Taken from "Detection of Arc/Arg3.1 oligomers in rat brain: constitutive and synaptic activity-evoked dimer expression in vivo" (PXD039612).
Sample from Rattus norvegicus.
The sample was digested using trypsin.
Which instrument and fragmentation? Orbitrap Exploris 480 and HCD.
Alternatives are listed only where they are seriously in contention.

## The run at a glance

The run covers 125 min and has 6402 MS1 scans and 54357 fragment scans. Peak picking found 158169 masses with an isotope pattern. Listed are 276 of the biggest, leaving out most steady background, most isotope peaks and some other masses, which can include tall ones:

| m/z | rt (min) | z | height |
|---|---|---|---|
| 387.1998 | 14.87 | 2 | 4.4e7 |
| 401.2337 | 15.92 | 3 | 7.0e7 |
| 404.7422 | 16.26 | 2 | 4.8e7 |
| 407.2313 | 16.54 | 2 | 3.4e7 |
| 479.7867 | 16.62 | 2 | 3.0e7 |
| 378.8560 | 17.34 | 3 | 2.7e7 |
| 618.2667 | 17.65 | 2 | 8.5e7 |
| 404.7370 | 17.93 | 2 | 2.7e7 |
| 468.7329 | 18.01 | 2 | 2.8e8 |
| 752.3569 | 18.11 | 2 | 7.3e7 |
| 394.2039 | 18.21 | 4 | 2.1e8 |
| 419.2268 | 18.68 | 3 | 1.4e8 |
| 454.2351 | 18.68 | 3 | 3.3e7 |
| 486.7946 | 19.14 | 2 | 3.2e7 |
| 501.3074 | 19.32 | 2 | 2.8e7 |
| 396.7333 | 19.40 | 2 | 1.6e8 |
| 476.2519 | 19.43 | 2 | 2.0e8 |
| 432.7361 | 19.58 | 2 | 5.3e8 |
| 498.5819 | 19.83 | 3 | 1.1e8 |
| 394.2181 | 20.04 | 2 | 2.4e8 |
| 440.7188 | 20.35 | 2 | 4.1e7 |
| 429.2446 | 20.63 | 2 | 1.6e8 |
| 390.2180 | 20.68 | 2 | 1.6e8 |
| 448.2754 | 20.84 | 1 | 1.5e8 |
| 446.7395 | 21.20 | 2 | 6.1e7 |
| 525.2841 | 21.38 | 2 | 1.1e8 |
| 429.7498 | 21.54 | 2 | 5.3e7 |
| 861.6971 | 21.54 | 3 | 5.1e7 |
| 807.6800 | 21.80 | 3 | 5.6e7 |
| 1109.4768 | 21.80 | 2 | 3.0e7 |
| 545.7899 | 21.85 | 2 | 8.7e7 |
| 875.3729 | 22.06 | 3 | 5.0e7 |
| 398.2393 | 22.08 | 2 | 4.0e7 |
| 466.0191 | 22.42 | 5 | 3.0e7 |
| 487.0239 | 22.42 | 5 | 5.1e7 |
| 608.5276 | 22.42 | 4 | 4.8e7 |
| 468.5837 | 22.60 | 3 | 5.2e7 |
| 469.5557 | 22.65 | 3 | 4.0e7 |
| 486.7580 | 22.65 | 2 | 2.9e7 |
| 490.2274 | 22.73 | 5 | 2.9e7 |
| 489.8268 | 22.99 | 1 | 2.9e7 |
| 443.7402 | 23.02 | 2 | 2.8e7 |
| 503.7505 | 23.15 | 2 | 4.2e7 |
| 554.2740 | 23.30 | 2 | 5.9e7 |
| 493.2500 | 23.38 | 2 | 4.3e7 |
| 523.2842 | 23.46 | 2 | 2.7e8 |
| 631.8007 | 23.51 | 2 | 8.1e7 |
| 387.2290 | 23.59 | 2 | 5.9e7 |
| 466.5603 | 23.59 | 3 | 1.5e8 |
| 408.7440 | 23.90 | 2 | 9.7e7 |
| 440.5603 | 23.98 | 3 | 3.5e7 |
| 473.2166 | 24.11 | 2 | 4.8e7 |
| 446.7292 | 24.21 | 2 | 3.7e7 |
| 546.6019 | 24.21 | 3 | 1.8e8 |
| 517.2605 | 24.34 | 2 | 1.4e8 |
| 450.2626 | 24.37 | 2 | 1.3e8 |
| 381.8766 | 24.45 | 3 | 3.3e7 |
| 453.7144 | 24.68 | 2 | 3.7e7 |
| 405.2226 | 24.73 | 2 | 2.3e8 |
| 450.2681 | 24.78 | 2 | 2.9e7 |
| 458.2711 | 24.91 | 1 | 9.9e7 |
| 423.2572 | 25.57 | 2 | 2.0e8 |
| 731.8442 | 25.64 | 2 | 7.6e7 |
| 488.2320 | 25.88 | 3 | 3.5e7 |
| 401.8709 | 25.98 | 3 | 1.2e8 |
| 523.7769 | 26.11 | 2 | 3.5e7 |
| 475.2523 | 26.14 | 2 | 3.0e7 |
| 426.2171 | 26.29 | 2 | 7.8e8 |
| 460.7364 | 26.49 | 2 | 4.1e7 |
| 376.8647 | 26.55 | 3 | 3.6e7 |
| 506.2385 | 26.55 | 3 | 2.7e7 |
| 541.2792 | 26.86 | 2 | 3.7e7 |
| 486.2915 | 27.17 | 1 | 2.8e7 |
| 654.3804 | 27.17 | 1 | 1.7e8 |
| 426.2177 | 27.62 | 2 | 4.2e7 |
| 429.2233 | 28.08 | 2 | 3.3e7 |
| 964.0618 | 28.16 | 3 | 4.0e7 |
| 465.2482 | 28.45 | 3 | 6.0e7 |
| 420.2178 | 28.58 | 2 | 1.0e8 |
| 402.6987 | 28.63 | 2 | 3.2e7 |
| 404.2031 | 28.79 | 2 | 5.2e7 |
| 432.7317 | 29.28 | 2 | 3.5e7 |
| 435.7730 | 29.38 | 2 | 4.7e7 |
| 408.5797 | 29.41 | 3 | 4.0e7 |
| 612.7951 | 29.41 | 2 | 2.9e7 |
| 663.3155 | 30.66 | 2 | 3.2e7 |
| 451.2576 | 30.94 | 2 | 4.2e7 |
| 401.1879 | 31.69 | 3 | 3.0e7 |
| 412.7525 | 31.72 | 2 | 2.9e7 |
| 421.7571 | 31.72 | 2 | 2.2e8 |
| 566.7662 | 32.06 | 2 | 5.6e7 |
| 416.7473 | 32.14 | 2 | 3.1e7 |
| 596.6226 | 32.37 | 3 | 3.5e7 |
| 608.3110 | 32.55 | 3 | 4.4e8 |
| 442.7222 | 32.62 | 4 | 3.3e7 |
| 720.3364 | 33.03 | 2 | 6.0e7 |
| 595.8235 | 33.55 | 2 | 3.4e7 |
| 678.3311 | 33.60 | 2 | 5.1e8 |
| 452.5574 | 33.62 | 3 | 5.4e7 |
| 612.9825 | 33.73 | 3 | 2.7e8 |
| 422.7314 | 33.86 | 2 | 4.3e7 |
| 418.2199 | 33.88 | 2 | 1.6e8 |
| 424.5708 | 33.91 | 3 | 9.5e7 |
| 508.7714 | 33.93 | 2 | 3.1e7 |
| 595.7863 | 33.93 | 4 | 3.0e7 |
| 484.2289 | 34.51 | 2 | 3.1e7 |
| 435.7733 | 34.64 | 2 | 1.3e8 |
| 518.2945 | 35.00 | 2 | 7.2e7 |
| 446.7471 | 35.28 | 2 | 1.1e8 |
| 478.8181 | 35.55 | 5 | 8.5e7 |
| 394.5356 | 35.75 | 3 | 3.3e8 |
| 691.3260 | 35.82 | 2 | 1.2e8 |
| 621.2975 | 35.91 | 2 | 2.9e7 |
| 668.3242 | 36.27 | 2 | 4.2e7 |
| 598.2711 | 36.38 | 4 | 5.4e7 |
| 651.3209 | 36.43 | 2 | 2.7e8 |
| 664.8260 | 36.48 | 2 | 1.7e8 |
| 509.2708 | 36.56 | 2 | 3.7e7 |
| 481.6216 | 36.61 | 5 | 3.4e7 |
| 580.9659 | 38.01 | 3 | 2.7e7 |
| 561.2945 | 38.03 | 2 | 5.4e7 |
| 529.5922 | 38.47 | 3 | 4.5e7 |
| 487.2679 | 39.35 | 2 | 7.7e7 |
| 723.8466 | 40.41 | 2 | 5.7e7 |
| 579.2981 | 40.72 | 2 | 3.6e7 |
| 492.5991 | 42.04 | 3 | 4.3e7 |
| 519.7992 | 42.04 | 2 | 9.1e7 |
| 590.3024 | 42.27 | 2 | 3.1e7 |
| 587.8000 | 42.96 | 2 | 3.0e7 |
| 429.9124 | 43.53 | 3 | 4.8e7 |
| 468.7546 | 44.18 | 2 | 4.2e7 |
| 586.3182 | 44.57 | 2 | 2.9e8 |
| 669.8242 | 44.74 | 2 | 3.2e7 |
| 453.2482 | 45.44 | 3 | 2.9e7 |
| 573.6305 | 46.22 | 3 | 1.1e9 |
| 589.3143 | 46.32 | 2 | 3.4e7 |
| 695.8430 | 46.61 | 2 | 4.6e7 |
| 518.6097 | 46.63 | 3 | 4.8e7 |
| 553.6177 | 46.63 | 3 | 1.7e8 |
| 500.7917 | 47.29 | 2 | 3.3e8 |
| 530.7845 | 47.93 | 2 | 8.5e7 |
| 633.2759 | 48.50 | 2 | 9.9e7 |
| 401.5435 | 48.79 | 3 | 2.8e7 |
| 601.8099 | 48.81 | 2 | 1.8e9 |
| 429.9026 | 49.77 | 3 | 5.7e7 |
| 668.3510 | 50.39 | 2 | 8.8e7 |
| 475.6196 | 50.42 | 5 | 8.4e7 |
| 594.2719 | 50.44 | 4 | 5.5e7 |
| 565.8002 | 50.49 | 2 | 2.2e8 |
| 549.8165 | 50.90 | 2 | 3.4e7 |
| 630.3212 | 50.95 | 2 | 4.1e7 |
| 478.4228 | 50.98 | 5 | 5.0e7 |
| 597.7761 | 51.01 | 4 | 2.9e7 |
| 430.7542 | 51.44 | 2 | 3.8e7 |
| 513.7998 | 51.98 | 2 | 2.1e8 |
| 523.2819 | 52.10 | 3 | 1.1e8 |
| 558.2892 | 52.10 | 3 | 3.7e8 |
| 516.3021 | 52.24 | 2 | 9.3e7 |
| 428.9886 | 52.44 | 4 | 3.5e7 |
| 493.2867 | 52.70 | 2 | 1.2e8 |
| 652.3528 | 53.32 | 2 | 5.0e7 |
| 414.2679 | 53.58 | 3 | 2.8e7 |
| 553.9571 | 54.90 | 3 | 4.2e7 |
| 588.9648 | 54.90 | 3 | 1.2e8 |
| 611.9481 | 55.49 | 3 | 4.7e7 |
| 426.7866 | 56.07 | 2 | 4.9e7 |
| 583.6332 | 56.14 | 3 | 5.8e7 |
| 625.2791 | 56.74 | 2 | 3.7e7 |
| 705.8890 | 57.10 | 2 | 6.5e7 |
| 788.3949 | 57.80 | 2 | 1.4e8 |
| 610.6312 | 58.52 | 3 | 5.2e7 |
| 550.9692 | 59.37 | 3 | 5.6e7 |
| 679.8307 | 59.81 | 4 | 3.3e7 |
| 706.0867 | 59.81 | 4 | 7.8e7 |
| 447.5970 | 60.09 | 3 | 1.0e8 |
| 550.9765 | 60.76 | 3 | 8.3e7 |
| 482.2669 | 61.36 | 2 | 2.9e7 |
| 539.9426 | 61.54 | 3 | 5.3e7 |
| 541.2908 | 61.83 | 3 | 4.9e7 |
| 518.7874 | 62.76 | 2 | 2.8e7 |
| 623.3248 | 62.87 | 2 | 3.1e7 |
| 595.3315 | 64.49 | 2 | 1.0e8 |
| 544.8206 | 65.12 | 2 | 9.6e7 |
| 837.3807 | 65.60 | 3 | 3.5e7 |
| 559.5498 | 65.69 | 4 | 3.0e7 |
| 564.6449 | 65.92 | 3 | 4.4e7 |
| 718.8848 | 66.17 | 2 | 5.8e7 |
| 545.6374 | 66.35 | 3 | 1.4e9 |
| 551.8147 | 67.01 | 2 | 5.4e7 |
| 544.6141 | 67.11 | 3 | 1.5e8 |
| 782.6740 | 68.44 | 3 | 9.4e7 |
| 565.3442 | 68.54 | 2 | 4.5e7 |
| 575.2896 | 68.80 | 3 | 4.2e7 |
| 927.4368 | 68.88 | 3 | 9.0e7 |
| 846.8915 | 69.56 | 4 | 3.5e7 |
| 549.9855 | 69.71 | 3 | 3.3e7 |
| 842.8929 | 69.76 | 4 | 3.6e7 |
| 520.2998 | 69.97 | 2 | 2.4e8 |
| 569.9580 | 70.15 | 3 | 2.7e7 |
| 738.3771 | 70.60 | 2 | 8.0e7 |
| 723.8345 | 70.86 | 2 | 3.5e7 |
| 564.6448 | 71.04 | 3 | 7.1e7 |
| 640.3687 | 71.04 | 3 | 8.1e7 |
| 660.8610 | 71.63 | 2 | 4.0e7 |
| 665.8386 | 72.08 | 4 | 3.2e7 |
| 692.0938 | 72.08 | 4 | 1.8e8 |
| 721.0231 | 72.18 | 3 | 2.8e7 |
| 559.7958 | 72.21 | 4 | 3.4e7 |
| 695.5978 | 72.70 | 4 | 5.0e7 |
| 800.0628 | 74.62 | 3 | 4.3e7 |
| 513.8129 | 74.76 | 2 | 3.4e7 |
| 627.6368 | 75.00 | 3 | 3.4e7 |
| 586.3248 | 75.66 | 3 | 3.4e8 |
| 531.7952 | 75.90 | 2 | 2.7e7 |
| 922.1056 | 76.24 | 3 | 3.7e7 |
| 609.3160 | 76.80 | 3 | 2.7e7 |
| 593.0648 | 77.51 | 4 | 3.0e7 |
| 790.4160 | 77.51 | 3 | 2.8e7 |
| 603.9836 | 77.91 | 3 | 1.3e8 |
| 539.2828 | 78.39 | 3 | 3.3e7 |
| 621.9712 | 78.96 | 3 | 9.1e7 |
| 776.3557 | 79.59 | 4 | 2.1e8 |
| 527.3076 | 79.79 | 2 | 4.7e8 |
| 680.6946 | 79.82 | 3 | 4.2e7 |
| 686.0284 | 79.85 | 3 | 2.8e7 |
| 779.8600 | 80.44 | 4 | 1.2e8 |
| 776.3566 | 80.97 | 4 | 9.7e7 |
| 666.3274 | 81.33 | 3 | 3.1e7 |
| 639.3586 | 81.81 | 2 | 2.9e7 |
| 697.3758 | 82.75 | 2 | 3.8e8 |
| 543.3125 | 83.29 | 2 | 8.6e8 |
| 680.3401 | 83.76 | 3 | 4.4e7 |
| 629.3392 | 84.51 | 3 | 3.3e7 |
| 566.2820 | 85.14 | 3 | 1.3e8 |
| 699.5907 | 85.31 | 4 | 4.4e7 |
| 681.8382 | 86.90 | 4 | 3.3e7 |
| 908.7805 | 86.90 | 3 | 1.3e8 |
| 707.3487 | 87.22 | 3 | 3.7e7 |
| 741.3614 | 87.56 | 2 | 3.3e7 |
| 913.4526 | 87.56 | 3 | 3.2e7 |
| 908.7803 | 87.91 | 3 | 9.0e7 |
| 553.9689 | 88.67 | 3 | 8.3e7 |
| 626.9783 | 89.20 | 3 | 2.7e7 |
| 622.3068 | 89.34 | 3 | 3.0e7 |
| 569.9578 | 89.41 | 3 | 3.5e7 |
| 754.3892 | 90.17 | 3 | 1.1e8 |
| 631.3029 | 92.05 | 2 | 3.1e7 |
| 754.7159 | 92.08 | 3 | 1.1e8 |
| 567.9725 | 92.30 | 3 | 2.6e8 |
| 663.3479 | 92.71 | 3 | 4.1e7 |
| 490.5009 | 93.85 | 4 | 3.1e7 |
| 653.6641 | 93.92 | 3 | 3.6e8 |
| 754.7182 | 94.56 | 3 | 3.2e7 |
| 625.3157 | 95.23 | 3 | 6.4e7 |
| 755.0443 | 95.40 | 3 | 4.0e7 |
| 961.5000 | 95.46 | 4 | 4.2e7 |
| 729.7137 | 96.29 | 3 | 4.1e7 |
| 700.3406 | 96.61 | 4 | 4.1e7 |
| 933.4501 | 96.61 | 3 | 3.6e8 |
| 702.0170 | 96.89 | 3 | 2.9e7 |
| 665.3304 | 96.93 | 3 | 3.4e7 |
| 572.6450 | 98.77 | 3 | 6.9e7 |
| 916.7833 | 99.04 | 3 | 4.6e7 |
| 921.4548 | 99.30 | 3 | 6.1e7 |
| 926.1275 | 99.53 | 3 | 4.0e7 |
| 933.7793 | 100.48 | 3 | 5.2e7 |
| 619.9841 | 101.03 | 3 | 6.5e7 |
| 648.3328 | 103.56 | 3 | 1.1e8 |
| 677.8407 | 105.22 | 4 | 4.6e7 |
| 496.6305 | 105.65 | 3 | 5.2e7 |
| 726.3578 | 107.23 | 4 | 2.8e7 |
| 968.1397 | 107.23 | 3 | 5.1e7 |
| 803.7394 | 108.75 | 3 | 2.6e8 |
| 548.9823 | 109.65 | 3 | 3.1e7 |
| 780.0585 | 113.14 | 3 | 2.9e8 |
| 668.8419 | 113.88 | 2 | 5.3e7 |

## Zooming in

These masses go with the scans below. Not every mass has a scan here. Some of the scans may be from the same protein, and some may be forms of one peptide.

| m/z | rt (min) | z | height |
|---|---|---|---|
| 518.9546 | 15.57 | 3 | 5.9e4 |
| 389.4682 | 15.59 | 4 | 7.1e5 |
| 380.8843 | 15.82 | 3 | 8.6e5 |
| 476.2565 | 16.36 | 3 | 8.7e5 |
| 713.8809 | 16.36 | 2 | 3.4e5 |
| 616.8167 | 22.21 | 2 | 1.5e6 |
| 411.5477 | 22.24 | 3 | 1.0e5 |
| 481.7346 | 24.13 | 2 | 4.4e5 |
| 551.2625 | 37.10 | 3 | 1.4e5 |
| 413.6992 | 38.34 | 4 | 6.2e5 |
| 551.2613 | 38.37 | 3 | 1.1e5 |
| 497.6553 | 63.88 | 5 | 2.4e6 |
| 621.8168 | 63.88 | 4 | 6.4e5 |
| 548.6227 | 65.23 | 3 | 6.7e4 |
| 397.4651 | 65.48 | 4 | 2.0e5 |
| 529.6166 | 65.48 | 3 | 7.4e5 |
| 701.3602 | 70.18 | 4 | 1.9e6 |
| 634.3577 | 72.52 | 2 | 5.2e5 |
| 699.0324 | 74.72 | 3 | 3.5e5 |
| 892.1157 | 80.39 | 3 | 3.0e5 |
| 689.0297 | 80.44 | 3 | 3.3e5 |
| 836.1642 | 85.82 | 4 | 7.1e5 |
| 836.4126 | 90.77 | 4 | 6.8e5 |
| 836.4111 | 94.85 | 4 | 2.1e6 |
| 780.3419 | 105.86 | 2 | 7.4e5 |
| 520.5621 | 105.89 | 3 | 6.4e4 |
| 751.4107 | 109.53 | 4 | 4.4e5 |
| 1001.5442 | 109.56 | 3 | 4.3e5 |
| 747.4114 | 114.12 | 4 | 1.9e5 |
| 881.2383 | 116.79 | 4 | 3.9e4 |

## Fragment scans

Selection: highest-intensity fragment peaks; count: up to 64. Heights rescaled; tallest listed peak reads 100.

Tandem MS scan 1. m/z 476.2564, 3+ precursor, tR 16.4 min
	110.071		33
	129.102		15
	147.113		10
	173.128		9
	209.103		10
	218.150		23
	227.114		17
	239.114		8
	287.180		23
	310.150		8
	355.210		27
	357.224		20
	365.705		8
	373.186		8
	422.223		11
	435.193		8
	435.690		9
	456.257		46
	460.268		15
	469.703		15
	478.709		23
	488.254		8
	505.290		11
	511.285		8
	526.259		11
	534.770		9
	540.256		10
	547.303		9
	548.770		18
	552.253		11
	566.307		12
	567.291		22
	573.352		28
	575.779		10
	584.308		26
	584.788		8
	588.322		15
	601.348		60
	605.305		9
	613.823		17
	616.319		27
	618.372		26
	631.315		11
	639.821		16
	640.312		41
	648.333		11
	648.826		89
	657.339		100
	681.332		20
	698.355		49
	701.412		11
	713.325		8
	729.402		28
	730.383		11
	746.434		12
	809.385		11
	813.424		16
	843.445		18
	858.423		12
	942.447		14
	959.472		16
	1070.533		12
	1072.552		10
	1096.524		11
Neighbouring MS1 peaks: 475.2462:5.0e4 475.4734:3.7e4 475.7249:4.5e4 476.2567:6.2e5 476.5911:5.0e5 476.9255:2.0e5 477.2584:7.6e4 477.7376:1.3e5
Interpreted peaks: y1 +K = 147.11, y2 +A = 218.15, y3 +H = 355.21, y4 +T = 456.26, y5 +Q = 584.31, y6 +N = 698.36, y9 +PFQ = 1070.53, y10^2 +R = 613.82, y11^2 +S = 657.34, b3 +LSR = 357.22, b5 +PF = 601.35, b6 +Q = 729.40, b7 +N = 843.45, b7^2 = 422.22, b9 +QT = 1072.55, b10^2 +H = 605.31, y1-18 = 129.10, y5-18 = 566.31, y5-17 = 567.29, y6-17 = 681.33, y7-17 = 809.39, y11-18^2 = 648.33, y11-17^2 = 648.83, a2 = 173.13, a5 = 573.35, a6 = 701.41, int. HA = 209.10, int. TH = 239.11, int. THA = 310.15, int. PFQ = 373.19, Imm-H = 110.07
Ranking:
#1 LSRPFQNQTHAK, 0.99
From: Mitogen-activated protein kinase 10 (Mapk10, P49187) (or a close relative)

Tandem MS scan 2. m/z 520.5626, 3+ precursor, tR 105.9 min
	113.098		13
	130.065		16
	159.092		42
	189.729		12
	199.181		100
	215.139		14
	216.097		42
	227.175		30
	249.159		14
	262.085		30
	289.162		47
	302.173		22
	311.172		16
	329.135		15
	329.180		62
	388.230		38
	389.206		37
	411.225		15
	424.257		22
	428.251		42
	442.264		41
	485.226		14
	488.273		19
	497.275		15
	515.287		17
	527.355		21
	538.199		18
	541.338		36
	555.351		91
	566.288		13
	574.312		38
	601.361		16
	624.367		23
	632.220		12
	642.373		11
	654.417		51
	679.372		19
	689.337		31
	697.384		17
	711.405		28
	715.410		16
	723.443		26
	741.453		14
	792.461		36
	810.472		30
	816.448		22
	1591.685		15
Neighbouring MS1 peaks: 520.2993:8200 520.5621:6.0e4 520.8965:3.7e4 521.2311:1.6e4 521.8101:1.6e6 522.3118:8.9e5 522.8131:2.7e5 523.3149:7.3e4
Interpreted peaks: y3 +GGR = 289.16, y4 +V = 388.23, y5 +W = 574.31, y6 +D = 689.34, b2 +NM(+15.99) = 262.09, b4 +FE = 538.20, Imm-W = 159.09
Ranking:
#1 NM(+15.99)FEFWDWVGGR, 0.99
From: Glucose-6-phosphate isomerase (Gpi, Q6P6V0)

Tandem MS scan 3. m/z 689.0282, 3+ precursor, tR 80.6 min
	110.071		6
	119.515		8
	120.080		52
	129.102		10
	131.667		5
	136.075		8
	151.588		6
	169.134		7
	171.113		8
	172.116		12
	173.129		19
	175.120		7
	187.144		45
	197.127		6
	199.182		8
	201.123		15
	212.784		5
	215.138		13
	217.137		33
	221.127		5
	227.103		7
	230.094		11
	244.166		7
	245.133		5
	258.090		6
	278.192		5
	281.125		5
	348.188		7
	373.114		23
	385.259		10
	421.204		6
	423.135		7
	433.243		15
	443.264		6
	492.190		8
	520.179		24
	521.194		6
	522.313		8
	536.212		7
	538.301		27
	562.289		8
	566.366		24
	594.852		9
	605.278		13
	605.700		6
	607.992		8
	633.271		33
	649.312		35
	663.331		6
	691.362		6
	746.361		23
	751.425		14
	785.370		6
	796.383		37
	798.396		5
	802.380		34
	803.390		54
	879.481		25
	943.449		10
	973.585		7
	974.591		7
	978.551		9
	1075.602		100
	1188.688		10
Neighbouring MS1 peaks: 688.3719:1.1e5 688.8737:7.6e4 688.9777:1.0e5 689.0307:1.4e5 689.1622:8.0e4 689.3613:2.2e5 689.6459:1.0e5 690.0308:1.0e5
Interpreted peaks: y1 +R = 175.12, y3 +PI = 385.26, y4 +H = 522.31, y6 +TQ = 751.43, y7 +Q = 879.48, y8 +V = 978.55, y9 +P = 1075.60, y9^2 = 538.30, y10 +I = 1188.69, y10^2 = 594.85, b2 +MI = 245.13, a2 = 217.14, int. C(+57.02)DF = 423.14, int. PC(+57.02)DFL = 633.27, int. PC(+57.02)DFLI = 746.36, Imm-H = 110.07, Imm-F = 120.08
Ranking:
#1 MIPC(+57.02)DFLIPVQTQHPIR, 0.99
From: Glucose-6-phosphate isomerase (Gpi, Q6P6V0)

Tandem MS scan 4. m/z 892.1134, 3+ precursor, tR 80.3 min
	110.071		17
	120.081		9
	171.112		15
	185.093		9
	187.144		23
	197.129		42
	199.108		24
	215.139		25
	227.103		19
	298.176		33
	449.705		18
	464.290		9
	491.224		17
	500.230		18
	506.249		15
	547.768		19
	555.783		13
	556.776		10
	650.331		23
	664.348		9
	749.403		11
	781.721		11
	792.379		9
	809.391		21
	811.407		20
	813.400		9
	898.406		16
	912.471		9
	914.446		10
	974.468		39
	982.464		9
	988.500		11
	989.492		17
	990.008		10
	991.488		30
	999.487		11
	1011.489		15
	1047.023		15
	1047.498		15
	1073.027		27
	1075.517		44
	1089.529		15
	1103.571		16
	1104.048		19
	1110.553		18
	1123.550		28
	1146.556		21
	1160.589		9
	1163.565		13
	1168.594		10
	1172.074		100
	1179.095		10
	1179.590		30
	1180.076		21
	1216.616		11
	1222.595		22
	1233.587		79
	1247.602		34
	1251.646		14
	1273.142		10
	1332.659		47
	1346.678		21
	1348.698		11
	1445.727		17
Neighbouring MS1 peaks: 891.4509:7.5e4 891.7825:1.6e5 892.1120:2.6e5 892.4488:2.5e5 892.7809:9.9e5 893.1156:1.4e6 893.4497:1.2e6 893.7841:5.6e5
Interpreted peaks: y4 = 464.29, y12 = 1251.65, y20^2 = 989.49, y21^2 +D = 1047.02, y22^2 +L = 1103.57, y24^2 +PE = 1216.62, y24^3 = 811.41, b10 = 999.49, b18-18^2 = 898.41, a2 = 215.14, Imm-H = 110.07, Imm-F = 120.08
Ranking:
#1 IEPELDGSSAVTSHDSSTNGLIGFIK, 0.60
From: Glucose-6-phosphate isomerase (Gpi, Q6P6V0), if the peptide is right

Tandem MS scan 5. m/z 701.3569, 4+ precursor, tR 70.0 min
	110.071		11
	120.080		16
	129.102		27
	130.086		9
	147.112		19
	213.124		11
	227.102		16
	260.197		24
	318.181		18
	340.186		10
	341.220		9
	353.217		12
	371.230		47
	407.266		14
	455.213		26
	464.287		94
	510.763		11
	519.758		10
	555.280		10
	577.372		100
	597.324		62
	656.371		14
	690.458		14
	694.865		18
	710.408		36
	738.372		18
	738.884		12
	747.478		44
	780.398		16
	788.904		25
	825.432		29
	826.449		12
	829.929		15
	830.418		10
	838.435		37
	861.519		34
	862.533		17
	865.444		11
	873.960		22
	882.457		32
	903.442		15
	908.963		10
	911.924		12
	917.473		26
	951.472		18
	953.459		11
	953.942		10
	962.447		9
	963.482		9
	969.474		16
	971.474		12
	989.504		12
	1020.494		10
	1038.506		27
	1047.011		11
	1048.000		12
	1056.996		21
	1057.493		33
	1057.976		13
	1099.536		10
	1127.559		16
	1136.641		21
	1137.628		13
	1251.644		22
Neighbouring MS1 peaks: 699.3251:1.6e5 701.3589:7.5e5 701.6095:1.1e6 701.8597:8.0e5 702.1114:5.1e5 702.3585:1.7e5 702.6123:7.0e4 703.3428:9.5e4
Interpreted peaks: y1 +K = 147.11, y2 +I = 260.20, y3 +F = 407.27, y4 +G = 464.29, y5 +I = 577.37, y6 +L = 690.46, y7 +G = 747.48, y8 +N = 861.52, y11 +SST = 1136.64, y12 +D = 1251.64, y13^2 +H = 694.87, y14^2 +S = 738.37, y15^2 +T = 788.90, y16^2 +V = 838.44, y17^2 +A = 873.96, y18^2 +S = 917.47, y20^2 +GS = 989.50, y21^2 +D = 1047.01, b3 +KIE = 371.23, b5 +PE = 597.32, b6 +L = 710.41, b7 +D = 825.43, b8 +G = 882.46, b11 +SSA = 1127.56, b21^2 = 1057.00, y1-18 = 129.10, y1-17 = 130.09, y16-17^2 = 829.93, y18-17^2 = 908.96, b3-18 = 353.22, b9-18 = 951.47, b10-18 = 1038.51, b10-18^2 = 519.76, b11-18^2 = 555.28, b18-18^2 = 911.92, b19-18^2 = 962.45, int. EP = 227.10, int. IGF = 318.18, int. IEP = 340.19, int. GLIG = 341.22, int. PELD = 455.21, Imm-H = 110.07, Imm-F = 120.08, b21^2 13C = 1057.49
Ranking:
#1 KIEPELDGSSAVTSHDSSTNGLIGFIK, 0.99
From: Glucose-6-phosphate isomerase (Gpi, Q6P6V0)

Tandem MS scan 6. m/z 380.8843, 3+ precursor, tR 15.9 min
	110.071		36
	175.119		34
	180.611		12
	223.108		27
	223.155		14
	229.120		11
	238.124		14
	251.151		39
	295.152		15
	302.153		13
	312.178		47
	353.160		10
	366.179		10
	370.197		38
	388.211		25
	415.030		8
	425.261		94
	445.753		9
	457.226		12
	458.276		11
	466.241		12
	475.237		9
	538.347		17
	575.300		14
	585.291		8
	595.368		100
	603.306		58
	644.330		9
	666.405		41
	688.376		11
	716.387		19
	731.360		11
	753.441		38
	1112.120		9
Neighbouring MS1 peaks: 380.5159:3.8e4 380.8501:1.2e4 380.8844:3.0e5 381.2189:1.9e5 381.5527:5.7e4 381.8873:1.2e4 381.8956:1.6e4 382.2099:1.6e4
Interpreted peaks: y1 +R = 175.12, y2 +H = 312.18, y3 +I = 425.26, y4 +I = 538.35, y5 +G = 595.37, y6 +A = 666.41, y7 +S = 753.44, y8^2 +H = 445.75, b2 +HL = 251.15, b3 +H = 388.21, b4 +S = 475.24, b4^2 = 238.12, b6 +AG = 603.31, b6^2 = 302.15, b7 +I = 716.39, y2-17 = 295.15, b3-18 = 370.20, b4-18 = 457.23, b4-18^2 = 229.12, b6-18 = 585.29, a2 = 223.16, int. HSAG = 353.16, Imm-H = 110.07
Ranking:
#1 HLHSAGIIHR, 0.99
From: Mitogen-activated protein kinase 10 (Mapk10, P49187) (or a close relative)

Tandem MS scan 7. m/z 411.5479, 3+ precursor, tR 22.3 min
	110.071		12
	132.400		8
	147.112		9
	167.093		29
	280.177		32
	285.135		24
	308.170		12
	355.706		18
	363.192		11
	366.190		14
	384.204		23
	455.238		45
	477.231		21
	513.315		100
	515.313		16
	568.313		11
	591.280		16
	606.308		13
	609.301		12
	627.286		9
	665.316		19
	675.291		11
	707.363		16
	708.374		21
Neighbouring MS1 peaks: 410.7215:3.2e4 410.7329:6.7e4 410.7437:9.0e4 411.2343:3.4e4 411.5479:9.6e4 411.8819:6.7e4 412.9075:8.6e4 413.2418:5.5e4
Interpreted peaks: y1 +K = 147.11, y3 +TD = 363.19, y4 +N = 477.23, y6 +ST = 665.32, b2 +HF = 285.14, b3 +V = 384.20, b4 +A = 455.24, b5 +L = 568.31, b3-18 = 366.19, Imm-H = 110.07
Ranking:
#1 HFVALSTNTDK, 0.99
From: Glucose-6-phosphate isomerase (Gpi, Q6P6V0)

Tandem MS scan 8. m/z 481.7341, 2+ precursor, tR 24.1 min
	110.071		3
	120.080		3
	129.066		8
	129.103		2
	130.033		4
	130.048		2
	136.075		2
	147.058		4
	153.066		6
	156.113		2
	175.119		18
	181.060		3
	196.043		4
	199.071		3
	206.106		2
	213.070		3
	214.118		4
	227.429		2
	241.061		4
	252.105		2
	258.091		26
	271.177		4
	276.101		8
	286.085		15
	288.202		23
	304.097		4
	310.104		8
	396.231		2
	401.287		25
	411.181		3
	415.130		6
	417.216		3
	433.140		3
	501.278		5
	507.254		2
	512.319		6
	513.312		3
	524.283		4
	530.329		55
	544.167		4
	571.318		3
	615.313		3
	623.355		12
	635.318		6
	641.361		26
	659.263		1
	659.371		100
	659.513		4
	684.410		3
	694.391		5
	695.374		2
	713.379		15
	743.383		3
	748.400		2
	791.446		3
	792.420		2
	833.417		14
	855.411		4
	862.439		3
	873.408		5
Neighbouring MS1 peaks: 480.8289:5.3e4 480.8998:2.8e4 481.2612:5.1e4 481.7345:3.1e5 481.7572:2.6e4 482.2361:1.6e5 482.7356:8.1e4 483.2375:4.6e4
Interpreted peaks: y1 +R = 175.12, y2 +L = 288.20, y4 +LE = 530.33, y5 +E = 659.37, b2 +(+42.01)-M(+15.99)N = 304.10, b3 +E = 433.14, y2-17 = 271.18, y4-18 = 512.32, y5-18 = 641.36, b2-18 = 286.09, b3-18 = 415.13, a2 = 276.10
Ranking:
#1 (+42.01)-M(+15.99)NELELR, 0.85
#2 (+42.01)-M(+15.99)NEELLR, 0.05
From: Centromere protein F (Cenpf, E9PT83)

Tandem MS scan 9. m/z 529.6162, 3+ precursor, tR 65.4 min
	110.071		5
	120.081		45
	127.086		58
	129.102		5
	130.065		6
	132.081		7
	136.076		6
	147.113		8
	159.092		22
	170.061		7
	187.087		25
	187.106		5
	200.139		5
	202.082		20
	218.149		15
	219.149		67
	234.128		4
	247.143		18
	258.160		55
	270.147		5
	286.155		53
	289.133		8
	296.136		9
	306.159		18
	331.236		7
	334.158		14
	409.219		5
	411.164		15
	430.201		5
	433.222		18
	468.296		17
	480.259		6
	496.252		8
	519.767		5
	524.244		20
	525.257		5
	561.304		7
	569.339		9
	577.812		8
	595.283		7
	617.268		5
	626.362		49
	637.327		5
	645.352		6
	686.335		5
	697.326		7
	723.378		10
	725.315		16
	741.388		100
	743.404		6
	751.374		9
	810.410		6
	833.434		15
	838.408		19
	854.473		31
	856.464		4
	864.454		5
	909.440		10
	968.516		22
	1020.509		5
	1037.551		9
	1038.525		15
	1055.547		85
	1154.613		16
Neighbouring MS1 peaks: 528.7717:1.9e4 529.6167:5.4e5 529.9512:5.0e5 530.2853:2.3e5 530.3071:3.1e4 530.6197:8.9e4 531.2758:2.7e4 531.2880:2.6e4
Interpreted peaks: y1 +K = 147.11, y2 +A = 218.15, y3 +I = 331.24, y4 +H = 468.30, y5 +T = 569.34, y6 +G = 626.36, y7 +D = 741.39, y8 +I = 854.47, y9 +N = 968.52, y10 +S = 1055.55, y11 +V = 1154.61, y11^2 = 577.81, b2 +VW = 286.16, b3 +F = 433.22, y1-18 = 129.10, y2-18 = 200.14, y7-18 = 723.38, y10-17 = 1038.53, y10-17^2 = 519.77, a2 = 258.16, int. VS = 187.11, int. SN = 202.08, int. FV-28 = 219.15, int. FV = 247.14, int. GTH = 296.14, int. GTHI = 409.22, int. DGTH = 411.16, Imm-H = 110.07, Imm-F = 120.08, Imm-W = 159.09
Ranking:
#1 VWFVSNIDGTHIAK, 0.99
From: Glucose-6-phosphate isomerase (Gpi, Q6P6V0)

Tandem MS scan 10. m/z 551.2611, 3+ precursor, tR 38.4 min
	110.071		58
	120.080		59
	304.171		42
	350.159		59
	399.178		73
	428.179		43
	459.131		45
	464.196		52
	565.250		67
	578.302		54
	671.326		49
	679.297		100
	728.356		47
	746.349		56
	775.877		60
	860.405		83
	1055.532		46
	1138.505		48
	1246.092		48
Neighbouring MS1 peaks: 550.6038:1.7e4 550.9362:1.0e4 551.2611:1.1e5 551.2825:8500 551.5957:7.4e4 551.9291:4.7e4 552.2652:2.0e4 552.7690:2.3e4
Interpreted peaks: y3 +HGH = 350.16, y4 +N = 464.20, y5 +T = 565.25, y6 +N = 679.30, b3 +FNH = 399.18, b6 +FSL = 746.35, b7 +N = 860.41, b6-18 = 728.36, Imm-H = 110.07, Imm-F = 120.08
Ranking:
#1 FNHFSLNLNTNHGH, 0.99
From: Glucose-6-phosphate isomerase (Gpi, Q6P6V0)

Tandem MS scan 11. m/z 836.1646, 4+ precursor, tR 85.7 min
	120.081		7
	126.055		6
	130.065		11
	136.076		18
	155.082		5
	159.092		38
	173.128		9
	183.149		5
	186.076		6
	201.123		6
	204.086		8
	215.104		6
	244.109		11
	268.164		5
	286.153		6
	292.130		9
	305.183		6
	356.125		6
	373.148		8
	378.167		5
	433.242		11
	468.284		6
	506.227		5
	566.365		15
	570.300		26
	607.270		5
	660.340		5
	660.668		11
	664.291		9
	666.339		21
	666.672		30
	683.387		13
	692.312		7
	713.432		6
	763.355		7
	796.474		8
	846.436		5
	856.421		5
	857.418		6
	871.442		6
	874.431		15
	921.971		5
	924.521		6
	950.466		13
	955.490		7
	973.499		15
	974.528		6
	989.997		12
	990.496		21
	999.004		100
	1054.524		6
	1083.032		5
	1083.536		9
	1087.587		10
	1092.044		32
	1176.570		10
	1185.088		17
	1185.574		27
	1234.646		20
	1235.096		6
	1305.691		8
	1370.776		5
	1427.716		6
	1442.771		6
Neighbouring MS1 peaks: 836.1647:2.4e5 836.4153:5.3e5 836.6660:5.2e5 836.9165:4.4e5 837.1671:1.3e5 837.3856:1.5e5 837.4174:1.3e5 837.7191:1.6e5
Interpreted peaks: y3 +GTK = 305.18, y4 +Q = 433.24, y5 +H = 570.30, y6 +I = 683.39, y7 +L = 796.47, y8 +Q = 924.52, y9 +Y = 1087.59, y10 +F = 1234.65, y11 +A = 1305.69, y12 +H = 1442.77, y15^2 +NGQ = 871.44, y16^2 +T = 921.97, y17^2 +G = 950.47, y18^2 +P = 999.00, y18^3 = 666.34, y20^2 +GE = 1092.04, y21^2 +W = 1185.09, b2 +VD = 215.10, b3 +Y = 378.17, b4 +Q = 506.23, b5 +T = 607.27, b6 +G = 664.29, b8 +PI = 874.43, b9 +V = 973.50, y18-18^2 = 990.00, y18-17^2 = 990.50, y19-18^2 = 1054.52, y20-18^2 = 1083.03, y20-17^2 = 1083.54, y21-17^2 = 1176.57, b8-18 = 856.42, b8-17 = 857.42, b9-18 = 955.49, a8 = 846.44, int. GP = 155.08, int. WG = 244.11, int. GPI = 268.16, int. VW = 286.15, int. YQ = 292.13, int. WGE = 373.15, Imm-F = 120.08, Imm-Y = 136.08, Imm-W = 159.09, y18^3 13C = 666.67
Ranking:
#1 VDYQTGPIVWGEPGTNGQHAFYQLIHQGTK, 0.99
From: Glucose-6-phosphate isomerase (Gpi, Q6P6V0)

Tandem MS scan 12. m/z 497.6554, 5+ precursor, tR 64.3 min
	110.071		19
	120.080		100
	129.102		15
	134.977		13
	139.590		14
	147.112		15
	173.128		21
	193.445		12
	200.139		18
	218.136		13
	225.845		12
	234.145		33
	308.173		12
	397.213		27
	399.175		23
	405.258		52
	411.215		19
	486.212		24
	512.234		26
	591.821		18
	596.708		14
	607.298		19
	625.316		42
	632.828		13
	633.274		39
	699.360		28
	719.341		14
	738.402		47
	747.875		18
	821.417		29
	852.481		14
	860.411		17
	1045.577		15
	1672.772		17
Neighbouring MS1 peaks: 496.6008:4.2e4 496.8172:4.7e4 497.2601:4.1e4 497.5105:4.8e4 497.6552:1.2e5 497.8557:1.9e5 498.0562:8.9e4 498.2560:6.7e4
Interpreted peaks: y1 +K = 147.11, y2 +S = 234.15, y3 +Y = 397.21, y4 +D = 512.23, y5 +L = 625.32, y6 +L = 738.40, y9 +GHI = 1045.58, y10^2 +H = 591.82, y12^2 +TN = 699.36, b3 +FNH = 399.18, b5 +FS = 633.27, b7 +LN = 860.41, y1-18 = 129.10, y5-18 = 607.30, y13-17^2 = 747.88, int. GHI = 308.17, Imm-H = 110.07, Imm-F = 120.08
Ranking:
#1 FNHFSLNLNTNHGHILLDYSK, 0.99
From: Glucose-6-phosphate isomerase (Gpi, Q6P6V0)

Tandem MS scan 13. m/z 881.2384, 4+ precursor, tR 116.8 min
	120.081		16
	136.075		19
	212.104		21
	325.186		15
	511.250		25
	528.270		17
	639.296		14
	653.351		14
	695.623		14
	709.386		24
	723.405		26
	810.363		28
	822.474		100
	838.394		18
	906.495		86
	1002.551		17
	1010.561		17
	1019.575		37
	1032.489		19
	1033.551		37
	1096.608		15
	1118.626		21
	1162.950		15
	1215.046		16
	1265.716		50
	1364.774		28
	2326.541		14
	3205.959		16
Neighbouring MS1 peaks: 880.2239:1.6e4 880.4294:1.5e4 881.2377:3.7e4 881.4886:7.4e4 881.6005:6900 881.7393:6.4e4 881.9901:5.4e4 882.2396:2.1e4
Interpreted peaks: y7 = 906.50, y8 +I = 1019.58, y9 +V = 1118.63, y10 +F = 1265.72, y11 +V = 1364.77, y17^2 = 1010.56, b7 = 723.41, b8 +V = 822.47, b10 +PN = 1033.55, y8-17 = 1002.55, int. PN = 212.10, int. PNL = 325.19, int. PNLGE = 511.25, Imm-F = 120.08
Ranking:
#1 LPENVVAVPNLGEAVQDADLLVFVIPHQFIHK, 0.90
From: Glycerol-3-phosphate dehydrogenase [NAD(+)] (Gpd1l, D3ZAP9)

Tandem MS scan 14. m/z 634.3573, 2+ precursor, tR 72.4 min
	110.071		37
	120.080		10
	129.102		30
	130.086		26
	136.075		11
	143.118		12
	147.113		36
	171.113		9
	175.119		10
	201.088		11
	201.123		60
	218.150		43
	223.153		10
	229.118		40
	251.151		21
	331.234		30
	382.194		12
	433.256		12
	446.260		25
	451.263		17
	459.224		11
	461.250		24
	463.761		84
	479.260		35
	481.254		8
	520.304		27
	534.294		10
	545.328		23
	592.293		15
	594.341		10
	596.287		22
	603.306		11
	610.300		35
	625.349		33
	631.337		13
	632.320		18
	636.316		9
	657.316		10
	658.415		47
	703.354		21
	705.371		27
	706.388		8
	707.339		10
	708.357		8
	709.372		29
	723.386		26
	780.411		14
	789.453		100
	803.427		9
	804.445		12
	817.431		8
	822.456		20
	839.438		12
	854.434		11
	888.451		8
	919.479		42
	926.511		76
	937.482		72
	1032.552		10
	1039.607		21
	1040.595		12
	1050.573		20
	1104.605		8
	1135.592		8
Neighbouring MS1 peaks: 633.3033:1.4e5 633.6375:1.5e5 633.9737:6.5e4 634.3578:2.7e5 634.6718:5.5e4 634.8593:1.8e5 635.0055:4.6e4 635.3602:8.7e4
Interpreted peaks: y1 +K = 147.11, y2 +A = 218.15, y3 +L = 331.23, y4 +D = 446.26, y5 +V = 545.33, y6 +L = 658.42, y7 +M = 789.45, y8 +H = 926.51, y8^2 = 463.76, y9 +L = 1039.61, y9^2 = 520.30, b2 +EV = 229.12, b4 +LH = 479.26, b5 +M = 610.30, b6 +L = 723.39, b7 +V = 822.46, b8 +D = 937.48, b9 +L = 1050.57, y1-18 = 129.10, y1-17 = 130.09, b4-18 = 461.25, b5-18 = 592.29, b6-18 = 705.37, b7-18 = 804.45, b8-18 = 919.48, b9-18 = 1032.55, a2 = 201.12, a4 = 451.26, precursor-18^2 = 625.35, int. LH-28 = 223.15, int. LH = 251.15, int. MLVD = 459.22, Imm-H = 110.07
Ranking:
#1 EVLHMLVDLAK, 0.99
From: Glucose-6-phosphate isomerase (Gpi, Q6P6V0)

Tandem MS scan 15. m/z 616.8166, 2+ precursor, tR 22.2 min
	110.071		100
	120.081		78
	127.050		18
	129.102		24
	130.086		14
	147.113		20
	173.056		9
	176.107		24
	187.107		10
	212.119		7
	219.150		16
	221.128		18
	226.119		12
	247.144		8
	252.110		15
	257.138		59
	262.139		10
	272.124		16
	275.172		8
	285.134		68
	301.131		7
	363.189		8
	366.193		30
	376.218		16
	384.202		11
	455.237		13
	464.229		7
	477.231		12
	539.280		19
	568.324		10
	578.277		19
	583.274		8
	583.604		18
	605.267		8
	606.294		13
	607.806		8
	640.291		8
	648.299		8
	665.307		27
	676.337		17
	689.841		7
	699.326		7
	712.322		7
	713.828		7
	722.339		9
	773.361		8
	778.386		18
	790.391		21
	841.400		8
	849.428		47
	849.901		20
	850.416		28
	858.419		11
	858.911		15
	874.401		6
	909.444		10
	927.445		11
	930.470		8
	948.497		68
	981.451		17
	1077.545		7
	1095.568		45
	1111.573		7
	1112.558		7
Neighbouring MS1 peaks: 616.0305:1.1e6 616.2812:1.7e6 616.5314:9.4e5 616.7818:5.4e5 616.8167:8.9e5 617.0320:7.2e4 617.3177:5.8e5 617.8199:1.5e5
Same neutral mass as scan 7, at another charge and at about the same time. The peaks in common include scan 7's b2, b3, b4, b5, y1, y3, y4 and y6.
Interpreted peaks: y1 +K = 147.11, y2 +D = 262.14, y3 +T = 363.19, y4 +N = 477.23, y5 +T = 578.28, y6 +S = 665.31, y7 +L = 778.39, y8 +A = 849.43, y9 +V = 948.50, y10 +F = 1095.57, b2 +HF = 285.13, b3 +V = 384.20, b4 +A = 455.24, b5 +L = 568.32, y1-18 = 129.10, y1-17 = 130.09, y10-18^2 = 539.28, b3-18 = 366.19, a2 = 257.14, precursor-18^2 = 607.81, int. FV-28 = 219.15, int. FV = 247.14, Imm-H = 110.07, Imm-F = 120.08
Ranking:
#1 HFVALSTNTDK, 0.99
From: Glucose-6-phosphate isomerase (Gpi, Q6P6V0)

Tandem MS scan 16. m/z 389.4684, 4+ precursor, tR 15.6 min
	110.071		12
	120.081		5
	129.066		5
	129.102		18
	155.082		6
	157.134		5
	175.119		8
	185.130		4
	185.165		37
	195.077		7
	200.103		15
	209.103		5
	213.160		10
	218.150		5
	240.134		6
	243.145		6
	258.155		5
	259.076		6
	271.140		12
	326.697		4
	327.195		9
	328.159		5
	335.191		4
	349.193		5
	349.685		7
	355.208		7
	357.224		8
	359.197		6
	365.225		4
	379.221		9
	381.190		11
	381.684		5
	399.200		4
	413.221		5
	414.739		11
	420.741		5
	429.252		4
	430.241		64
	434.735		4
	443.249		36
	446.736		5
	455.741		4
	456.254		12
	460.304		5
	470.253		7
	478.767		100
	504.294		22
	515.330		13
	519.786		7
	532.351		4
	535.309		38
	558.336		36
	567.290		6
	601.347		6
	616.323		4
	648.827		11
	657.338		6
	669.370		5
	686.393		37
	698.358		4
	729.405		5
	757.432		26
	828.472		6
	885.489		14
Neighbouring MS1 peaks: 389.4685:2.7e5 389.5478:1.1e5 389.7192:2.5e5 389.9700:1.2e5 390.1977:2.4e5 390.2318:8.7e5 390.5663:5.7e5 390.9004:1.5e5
Relative to scan 1, this peptide measures about 128.10 Da heavier. The peaks in common include scan 1's y2, y3, y4, y6 and y11^2.
Interpreted peaks: y2 +AK = 218.15, y3 +H = 355.21, y4 +T = 456.25, y6 +NQ = 698.36, y6^2 = 349.69, y11^2 = 657.34, b6^2 = 365.23, b7^2 +Q = 429.25, b12^3 = 470.25, y1-18 = 129.10, y5-17 = 567.29, y11-17^2 = 648.83, b7-17^2 = 420.74, Imm-H = 110.07, Imm-F = 120.08
Ranking:
#1 KLSRPFQNQTHAK, 0.90
From: Mitogen-activated protein kinase 10 (Mapk10, P49187) (or a close relative)
Further peaks fit a co-eluting peptide: VLAGAAQKPASR [z=3] - y1 = 175.12, b2 = 213.16, y4 = 430.24, y5 = 558.34, y6 = 686.39, y7 = 757.43, y8 = 828.47, y9 = 885.49

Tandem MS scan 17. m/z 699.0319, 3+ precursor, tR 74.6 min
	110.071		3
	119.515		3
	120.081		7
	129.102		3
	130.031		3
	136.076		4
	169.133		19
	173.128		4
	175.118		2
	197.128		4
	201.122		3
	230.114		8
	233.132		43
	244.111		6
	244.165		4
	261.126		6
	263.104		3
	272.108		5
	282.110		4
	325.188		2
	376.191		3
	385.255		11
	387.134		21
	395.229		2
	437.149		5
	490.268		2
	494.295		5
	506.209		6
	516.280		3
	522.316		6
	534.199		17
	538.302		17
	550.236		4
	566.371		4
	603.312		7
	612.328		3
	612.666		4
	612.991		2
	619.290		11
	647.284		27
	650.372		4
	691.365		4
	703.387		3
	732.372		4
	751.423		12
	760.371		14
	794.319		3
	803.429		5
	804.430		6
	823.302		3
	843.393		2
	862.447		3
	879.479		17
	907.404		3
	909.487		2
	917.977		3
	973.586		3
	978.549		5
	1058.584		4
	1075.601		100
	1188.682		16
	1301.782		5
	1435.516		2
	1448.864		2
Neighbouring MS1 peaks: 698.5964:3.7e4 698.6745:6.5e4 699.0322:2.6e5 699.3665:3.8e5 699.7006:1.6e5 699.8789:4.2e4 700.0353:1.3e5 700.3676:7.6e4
Interpreted peaks: no assignments
Ranking: none found

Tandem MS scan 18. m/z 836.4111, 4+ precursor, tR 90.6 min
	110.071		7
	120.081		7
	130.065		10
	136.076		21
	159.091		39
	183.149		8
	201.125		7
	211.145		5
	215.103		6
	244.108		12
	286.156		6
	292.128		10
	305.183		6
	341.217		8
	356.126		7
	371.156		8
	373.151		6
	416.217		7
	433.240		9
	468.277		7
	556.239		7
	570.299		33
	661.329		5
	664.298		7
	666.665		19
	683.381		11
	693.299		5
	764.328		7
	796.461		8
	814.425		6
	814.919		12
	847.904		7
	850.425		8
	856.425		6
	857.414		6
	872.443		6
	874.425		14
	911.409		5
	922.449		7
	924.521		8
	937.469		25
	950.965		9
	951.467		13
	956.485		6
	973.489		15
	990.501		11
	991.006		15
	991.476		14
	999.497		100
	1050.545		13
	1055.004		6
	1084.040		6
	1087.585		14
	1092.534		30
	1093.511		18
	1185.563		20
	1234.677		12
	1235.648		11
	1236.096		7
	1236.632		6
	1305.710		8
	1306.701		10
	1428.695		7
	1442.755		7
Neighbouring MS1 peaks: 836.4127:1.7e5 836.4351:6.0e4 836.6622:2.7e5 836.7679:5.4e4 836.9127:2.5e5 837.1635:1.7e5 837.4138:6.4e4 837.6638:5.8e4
Against scan 11, the neutral mass is about 0.99 Da heavier. The peaks in common include scan 11's y4, y5, y6, y7, y8, y9, y11 and y12. Moved by the same mass, divided by the ion's charge: scan 11's y16^2 to 922.45, y17^2 to 950.97, y18^2 to 999.50, y18^3 to 666.67, y20^2 to 1092.53.
Interpreted peaks: y3 +GTK = 305.18, y4 +Q = 433.24, y5 +H = 570.30, y6 +I = 683.38, y7 +L = 796.46, y8 +Q = 924.52, y9 +Y = 1087.59, y10 +F = 1234.68, y11 +A = 1305.71, y12 +H = 1442.76, y14^2 +GQ = 814.43, y16^2 +TN(+0.98) = 922.45, y17^2 +G = 950.97, y18^2 +P = 999.50, y18^3 = 666.67, y20^2 +GE = 1092.53, y21^2 +W = 1185.56, b2 +VD = 215.10, b6 = 664.30, b8 +PI = 874.43, b9 +V = 973.49, b20^2 = 1055.00, y4-17 = 416.22, y18-18^2 = 990.50, b8-18 = 856.43, b8-17 = 857.41, b9-17 = 956.49, int. PI-28 = 183.15, int. PI = 211.15, int. WG = 244.11, int. VW = 286.16, int. YQ = 292.13, int. PGTN(+0.98) = 371.16, int. WGE = 373.15, int. PGTN(+0.98)GQ = 556.24, Imm-H = 110.07, Imm-F = 120.08, Imm-Y = 136.08, Imm-W = 159.09, y17^2 13C = 951.47, y18-18^2 13C = 991.01
Ranking:
#1 VDYQTGPIVWGEPGTN(+0.98)GQHAFYQLIHQGTK, 0.98
From: Glucose-6-phosphate isomerase (Gpi, Q6P6V0)

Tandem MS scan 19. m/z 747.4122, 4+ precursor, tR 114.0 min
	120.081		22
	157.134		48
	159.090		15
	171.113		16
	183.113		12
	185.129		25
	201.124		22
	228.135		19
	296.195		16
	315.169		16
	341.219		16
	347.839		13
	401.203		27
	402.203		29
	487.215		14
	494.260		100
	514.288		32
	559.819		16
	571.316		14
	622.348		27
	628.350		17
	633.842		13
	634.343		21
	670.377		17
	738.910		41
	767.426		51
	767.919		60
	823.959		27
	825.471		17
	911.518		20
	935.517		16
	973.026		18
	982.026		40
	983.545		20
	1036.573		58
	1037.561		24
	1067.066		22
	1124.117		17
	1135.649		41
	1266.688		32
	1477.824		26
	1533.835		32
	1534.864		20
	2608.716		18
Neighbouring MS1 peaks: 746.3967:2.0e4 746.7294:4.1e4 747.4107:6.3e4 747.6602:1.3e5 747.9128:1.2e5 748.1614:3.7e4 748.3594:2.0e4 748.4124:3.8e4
Interpreted peaks: y4 = 494.26, y5 +K = 622.35, y8 +EAL = 935.52, y9 +T = 1036.57, y10 +V = 1135.65, y11 +M = 1266.69, y11^2 = 633.84, y13^2 +PL = 738.91, y14 +G = 1533.84, y14^2 = 767.43, y15^2 +L = 823.96, y19^2 = 982.03, y21^2 +GI = 1067.07, b2 +AI = 185.13, b4 +TD = 401.20, b5 +I = 514.29, b9 = 911.52, y10-17^2 = 559.82, y19-18^2 = 973.03, a2 = 157.13, int. IG = 171.11, int. VT-18 = 183.11, int. VT = 201.12, int. IN = 228.14, int. IIN = 341.22
Ranking:
#1 AITDIINIGIGGSDLGPLMVTEALKPYSK, 0.99
From: Glucose-6-phosphate isomerase (Gpi, Q6P6V0)

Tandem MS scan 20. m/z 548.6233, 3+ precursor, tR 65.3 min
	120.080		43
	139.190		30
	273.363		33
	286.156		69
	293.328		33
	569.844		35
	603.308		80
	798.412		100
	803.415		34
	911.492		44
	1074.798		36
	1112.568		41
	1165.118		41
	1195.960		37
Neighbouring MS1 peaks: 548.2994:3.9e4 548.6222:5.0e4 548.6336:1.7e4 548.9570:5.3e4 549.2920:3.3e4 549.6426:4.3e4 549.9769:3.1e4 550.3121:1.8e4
Interpreted peaks: y7 = 798.41, y8 +I = 911.49, y10 +SN = 1112.57, b2 +VW = 286.16, Imm-F = 120.08
Ranking:
#1 VWFVSNIDGTH(+57.02)IAK, 0.20
#2 VWFVSNID(+57.02)GTHIAK, 0.10
From: Glucose-6-phosphate isomerase (Gpi, Q6P6V0), if the peptide is right

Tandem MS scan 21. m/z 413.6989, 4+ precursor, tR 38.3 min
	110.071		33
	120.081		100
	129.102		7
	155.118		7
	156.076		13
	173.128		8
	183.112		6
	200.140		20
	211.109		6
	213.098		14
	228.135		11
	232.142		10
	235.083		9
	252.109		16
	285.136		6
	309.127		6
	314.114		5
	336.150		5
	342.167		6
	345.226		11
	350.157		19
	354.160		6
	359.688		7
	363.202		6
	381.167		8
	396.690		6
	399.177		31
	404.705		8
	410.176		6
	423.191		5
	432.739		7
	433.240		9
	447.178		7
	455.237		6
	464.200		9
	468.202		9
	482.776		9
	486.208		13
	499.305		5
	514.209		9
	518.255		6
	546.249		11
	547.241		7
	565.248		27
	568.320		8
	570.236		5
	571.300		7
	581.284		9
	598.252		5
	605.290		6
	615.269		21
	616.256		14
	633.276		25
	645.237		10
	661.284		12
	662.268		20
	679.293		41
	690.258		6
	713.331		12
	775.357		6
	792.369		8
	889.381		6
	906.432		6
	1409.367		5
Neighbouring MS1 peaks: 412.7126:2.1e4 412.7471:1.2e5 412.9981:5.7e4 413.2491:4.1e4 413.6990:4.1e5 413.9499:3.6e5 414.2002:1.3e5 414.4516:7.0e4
The same neutral mass as scan 10, at another charge and at about the same time. Shared peaks include scan 10's b3, y3, y4, y5 and y6.
Interpreted peaks: y1 +H = 156.08, y2 +G = 213.10, y3 +H = 350.16, y4 +N = 464.20, y5 +T = 565.25, y6 +N = 679.29, y7 +L = 792.37, y7^2 = 396.69, b3 +FNH = 399.18, b4 +F = 546.25, b5 +S = 633.28, y4-17 = 447.18, y5-18 = 547.24, y6-18 = 661.28, y6-17 = 662.27, y7-17 = 775.36, y8-17 = 889.38, b3-18 = 381.17, b5-18 = 615.27, b5-17 = 616.26, a4 = 518.26, int. LN-28 = 200.14, int. LN = 228.14, int. NH = 252.11, int. HF = 285.14, int. TNHG = 410.18, int. NHFS = 486.21, Imm-H = 110.07, Imm-F = 120.08
Ranking:
#1 FNHFSLNLNTNHGH, 0.99
From: Glucose-6-phosphate isomerase (Gpi, Q6P6V0)

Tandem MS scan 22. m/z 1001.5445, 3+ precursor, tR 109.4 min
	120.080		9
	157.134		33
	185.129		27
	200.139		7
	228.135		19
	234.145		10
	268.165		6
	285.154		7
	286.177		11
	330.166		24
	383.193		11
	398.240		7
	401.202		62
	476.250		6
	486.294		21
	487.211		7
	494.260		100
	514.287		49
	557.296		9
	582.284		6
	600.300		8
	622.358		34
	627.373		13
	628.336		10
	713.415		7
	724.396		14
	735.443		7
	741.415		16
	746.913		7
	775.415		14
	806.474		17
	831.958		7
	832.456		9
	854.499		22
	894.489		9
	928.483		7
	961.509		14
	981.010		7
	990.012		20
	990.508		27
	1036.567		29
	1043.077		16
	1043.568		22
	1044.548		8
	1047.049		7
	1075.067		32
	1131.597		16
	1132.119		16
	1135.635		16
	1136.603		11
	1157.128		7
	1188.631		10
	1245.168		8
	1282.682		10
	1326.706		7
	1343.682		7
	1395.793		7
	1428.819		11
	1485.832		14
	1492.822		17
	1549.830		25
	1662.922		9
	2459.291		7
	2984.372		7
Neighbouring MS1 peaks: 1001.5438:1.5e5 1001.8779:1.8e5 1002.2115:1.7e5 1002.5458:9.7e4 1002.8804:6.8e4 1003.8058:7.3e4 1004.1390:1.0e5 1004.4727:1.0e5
Relative to scan 19, this peptide measures about 15.99 Da heavier. Recurring here: scan 19's b2, b4, b5, y4, y5, y9 and y10. Moved by the same mass, divided by the ion's charge: that scan's y11 to 1282.68, y13^2 to 746.91, y14 to 1549.83, y14^2 to 775.42, y15^2 to 831.96.
Interpreted peaks: y2 +SK = 234.15, y4 +PY = 494.26, y5 +K = 622.36, y6 +L = 735.44, y7 +A = 806.47, y9 +TE = 1036.57, y10 +V = 1135.64, y11 +M(+15.99) = 1282.68, y13 +PL = 1492.82, y13^2 = 746.91, y14 +G = 1549.83, y14^2 = 775.42, y15 +L = 1662.92, y15^2 = 831.96, y18^2 +GSD = 961.51, y19^2 +G = 990.01, y21^2 +GI = 1075.07, y22^2 +I = 1131.60, y23^2 +N = 1188.63, y24^2 +I = 1245.17, b2 +AI = 185.13, b3 +T = 286.18, b4 +D = 401.20, b5 +I = 514.29, b6 +I = 627.37, b7 +N = 741.42, b8 +I = 854.50, y4-18 = 476.25, y13-64 = 1428.82, y14-64 = 1485.83, y19-18^2 = 981.01, b3-18 = 268.17, b4-18 = 383.19, b7-17 = 724.40, b9-17 = 894.49, a2 = 157.13, a5 = 486.29, a7 = 713.42, int. IN-28 = 200.14, int. IN = 228.14, int. NIG = 285.15, int. ITD = 330.17, int. INIG = 398.24, y15^2 13C = 832.46, y19^2 13C = 990.51
Ranking:
#1 AITDIINIGIGGSDLGPLM(+15.99)VTEALKPYSK, 0.99
From: Glucose-6-phosphate isomerase (Gpi, Q6P6V0)

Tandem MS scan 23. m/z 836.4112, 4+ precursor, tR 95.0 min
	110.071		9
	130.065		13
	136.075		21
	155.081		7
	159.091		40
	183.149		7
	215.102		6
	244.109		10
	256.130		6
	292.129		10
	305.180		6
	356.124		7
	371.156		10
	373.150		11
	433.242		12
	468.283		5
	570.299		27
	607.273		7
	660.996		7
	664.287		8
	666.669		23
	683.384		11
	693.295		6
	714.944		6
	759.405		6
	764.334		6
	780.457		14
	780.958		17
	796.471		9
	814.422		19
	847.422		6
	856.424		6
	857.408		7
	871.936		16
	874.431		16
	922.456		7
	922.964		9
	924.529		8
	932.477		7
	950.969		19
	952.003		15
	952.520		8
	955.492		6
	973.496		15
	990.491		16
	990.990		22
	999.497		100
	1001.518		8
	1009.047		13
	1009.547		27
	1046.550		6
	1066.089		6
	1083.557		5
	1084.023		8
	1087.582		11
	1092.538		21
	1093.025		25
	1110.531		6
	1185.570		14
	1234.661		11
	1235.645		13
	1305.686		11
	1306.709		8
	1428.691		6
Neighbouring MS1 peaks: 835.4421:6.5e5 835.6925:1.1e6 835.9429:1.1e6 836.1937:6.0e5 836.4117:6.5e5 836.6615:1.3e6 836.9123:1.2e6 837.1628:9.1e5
The same precursor as scan 18, but 4 min later. Shared peaks include scan 18's y11, y14^2, y16^2, y17^2, y18^2, y18^3, y20^2 and y21^2.
Interpreted peaks: y3 +GTK = 305.18, y4 +Q = 433.24, y5 +H = 570.30, y6 +I = 683.38, y7 +L = 796.47, y8 +Q = 924.53, y9 +Y = 1087.58, y10 +F = 1234.66, y11 +A = 1305.69, y14^2 +GQH = 814.42, y15^2 +N(+0.98) = 871.94, y16^2 +T = 922.46, y17^2 +G = 950.97, y18^2 +P = 999.50, y18^3 = 666.67, y20^2 +GE = 1092.54, y21^2 +W = 1185.57, b2 +VD = 215.10, b5 +YQT = 607.27, b6 +G = 664.29, b8 +PI = 874.43, b9 +V = 973.50, y18-18^2 = 990.49, y18-17^2 = 990.99, y20-17^2 = 1084.02, b8-18 = 856.42, b8-17 = 857.41, b9-18 = 955.49, int. GP = 155.08, int. WG = 244.11, int. TGP = 256.13, int. YQ = 292.13, int. PGTN(+0.98) = 371.16, int. WGE = 373.15, Imm-H = 110.07, Imm-Y = 136.08, Imm-W = 159.09, y16^2 13C = 922.96
Ranking:
#1 VDYQTGPIVWGEPGTN(+0.98)GQHAFYQLIHQGTK, 0.98
From: Glucose-6-phosphate isomerase (Gpi, Q6P6V0)

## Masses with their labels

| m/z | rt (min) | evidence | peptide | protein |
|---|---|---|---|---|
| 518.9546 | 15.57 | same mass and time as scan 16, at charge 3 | KLSRPFQNQTHAK | Mapk10 (or a close relative) |
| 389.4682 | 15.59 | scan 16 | KLSRPFQNQTHAK | Mapk10 (or a close relative) |
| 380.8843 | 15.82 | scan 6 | HLHSAGIIHR | Mapk10 (or a close relative) |
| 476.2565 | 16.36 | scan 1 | LSRPFQNQTHAK | Mapk10 (or a close relative) |
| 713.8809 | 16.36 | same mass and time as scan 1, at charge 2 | LSRPFQNQTHAK | Mapk10 (or a close relative) |
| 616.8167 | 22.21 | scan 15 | HFVALSTNTDK | Gpi |
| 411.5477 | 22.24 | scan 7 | HFVALSTNTDK | Gpi |
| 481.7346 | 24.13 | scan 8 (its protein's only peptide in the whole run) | (+42.01)-M(+15.99)NELELR | Cenpf (rests on one peptide) |
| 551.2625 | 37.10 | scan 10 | FNHFSLNLNTNHGH | Gpi |
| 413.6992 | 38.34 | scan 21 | FNHFSLNLNTNHGH | Gpi |
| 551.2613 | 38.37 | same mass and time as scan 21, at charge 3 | FNHFSLNLNTNHGH | Gpi |
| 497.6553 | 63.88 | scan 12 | FNHFSLNLNTNHGHILLDYSK | Gpi |
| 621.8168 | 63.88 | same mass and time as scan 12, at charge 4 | FNHFSLNLNTNHGHILLDYSK | Gpi |
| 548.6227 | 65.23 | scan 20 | VWFVSNIDGTH(+57.02)IAK (only a guess) | Gpi, if the peptide is right |
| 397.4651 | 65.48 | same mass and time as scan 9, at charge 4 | VWFVSNIDGTHIAK | Gpi |
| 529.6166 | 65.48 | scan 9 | VWFVSNIDGTHIAK | Gpi |
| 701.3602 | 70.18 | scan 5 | KIEPELDGSSAVTSHDSSTNGLIGFIK | Gpi |
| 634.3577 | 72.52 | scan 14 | EVLHMLVDLAK | Gpi |
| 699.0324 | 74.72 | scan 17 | unassigned | - |
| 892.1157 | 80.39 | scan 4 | IEPELDGSSAVTSHDSSTNGLIGFIK (uncertain) | Gpi, if the peptide is right |
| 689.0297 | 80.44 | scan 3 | MIPC(+57.02)DFLIPVQTQHPIR | Gpi |
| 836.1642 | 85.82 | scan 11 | VDYQTGPIVWGEPGTNGQHAFYQLIHQGTK | Gpi |
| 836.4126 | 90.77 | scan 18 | VDYQTGPIVWGEPGTN(+0.98)GQHAFYQLIHQGTK | Gpi |
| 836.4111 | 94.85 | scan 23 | VDYQTGPIVWGEPGTN(+0.98)GQHAFYQLIHQGTK | Gpi |
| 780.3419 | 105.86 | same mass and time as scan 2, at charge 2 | NM(+15.99)FEFWDWVGGR | Gpi |
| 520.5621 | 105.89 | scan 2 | NM(+15.99)FEFWDWVGGR | Gpi |
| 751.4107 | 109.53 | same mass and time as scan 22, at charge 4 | AITDIINIGIGGSDLGPLM(+15.99)VTEALKPYSK | Gpi |
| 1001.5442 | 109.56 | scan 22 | AITDIINIGIGGSDLGPLM(+15.99)VTEALKPYSK | Gpi |
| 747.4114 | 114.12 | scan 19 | AITDIINIGIGGSDLGPLMVTEALKPYSK | Gpi |
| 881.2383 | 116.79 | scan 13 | LPENVVAVPNLGEAVQDADLLVFVIPHQFIHK | Gpd1l |

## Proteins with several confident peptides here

- Scans 1, 6 and 16: 3 peptides of Mitogen-activated protein kinase 10 (Mapk10, P49187). These scans cover residues 94-106 and 179-188 of its 464 residues. Each could also come from a close relative.
- Scans 2, 3, 5, 7, 9, 10, 11, 12, 14, 15, 18, 19, 21, 22 and 23: 10 peptides of Glucose-6-phosphate isomerase (Gpi, Q6P6V0). These scans cover residues 37-57, 63-73, 148-176, 181-194, 242-252, 262-273, 371-417 and 524-550 of its 558 residues. Scans 4 and 20 may belong here too.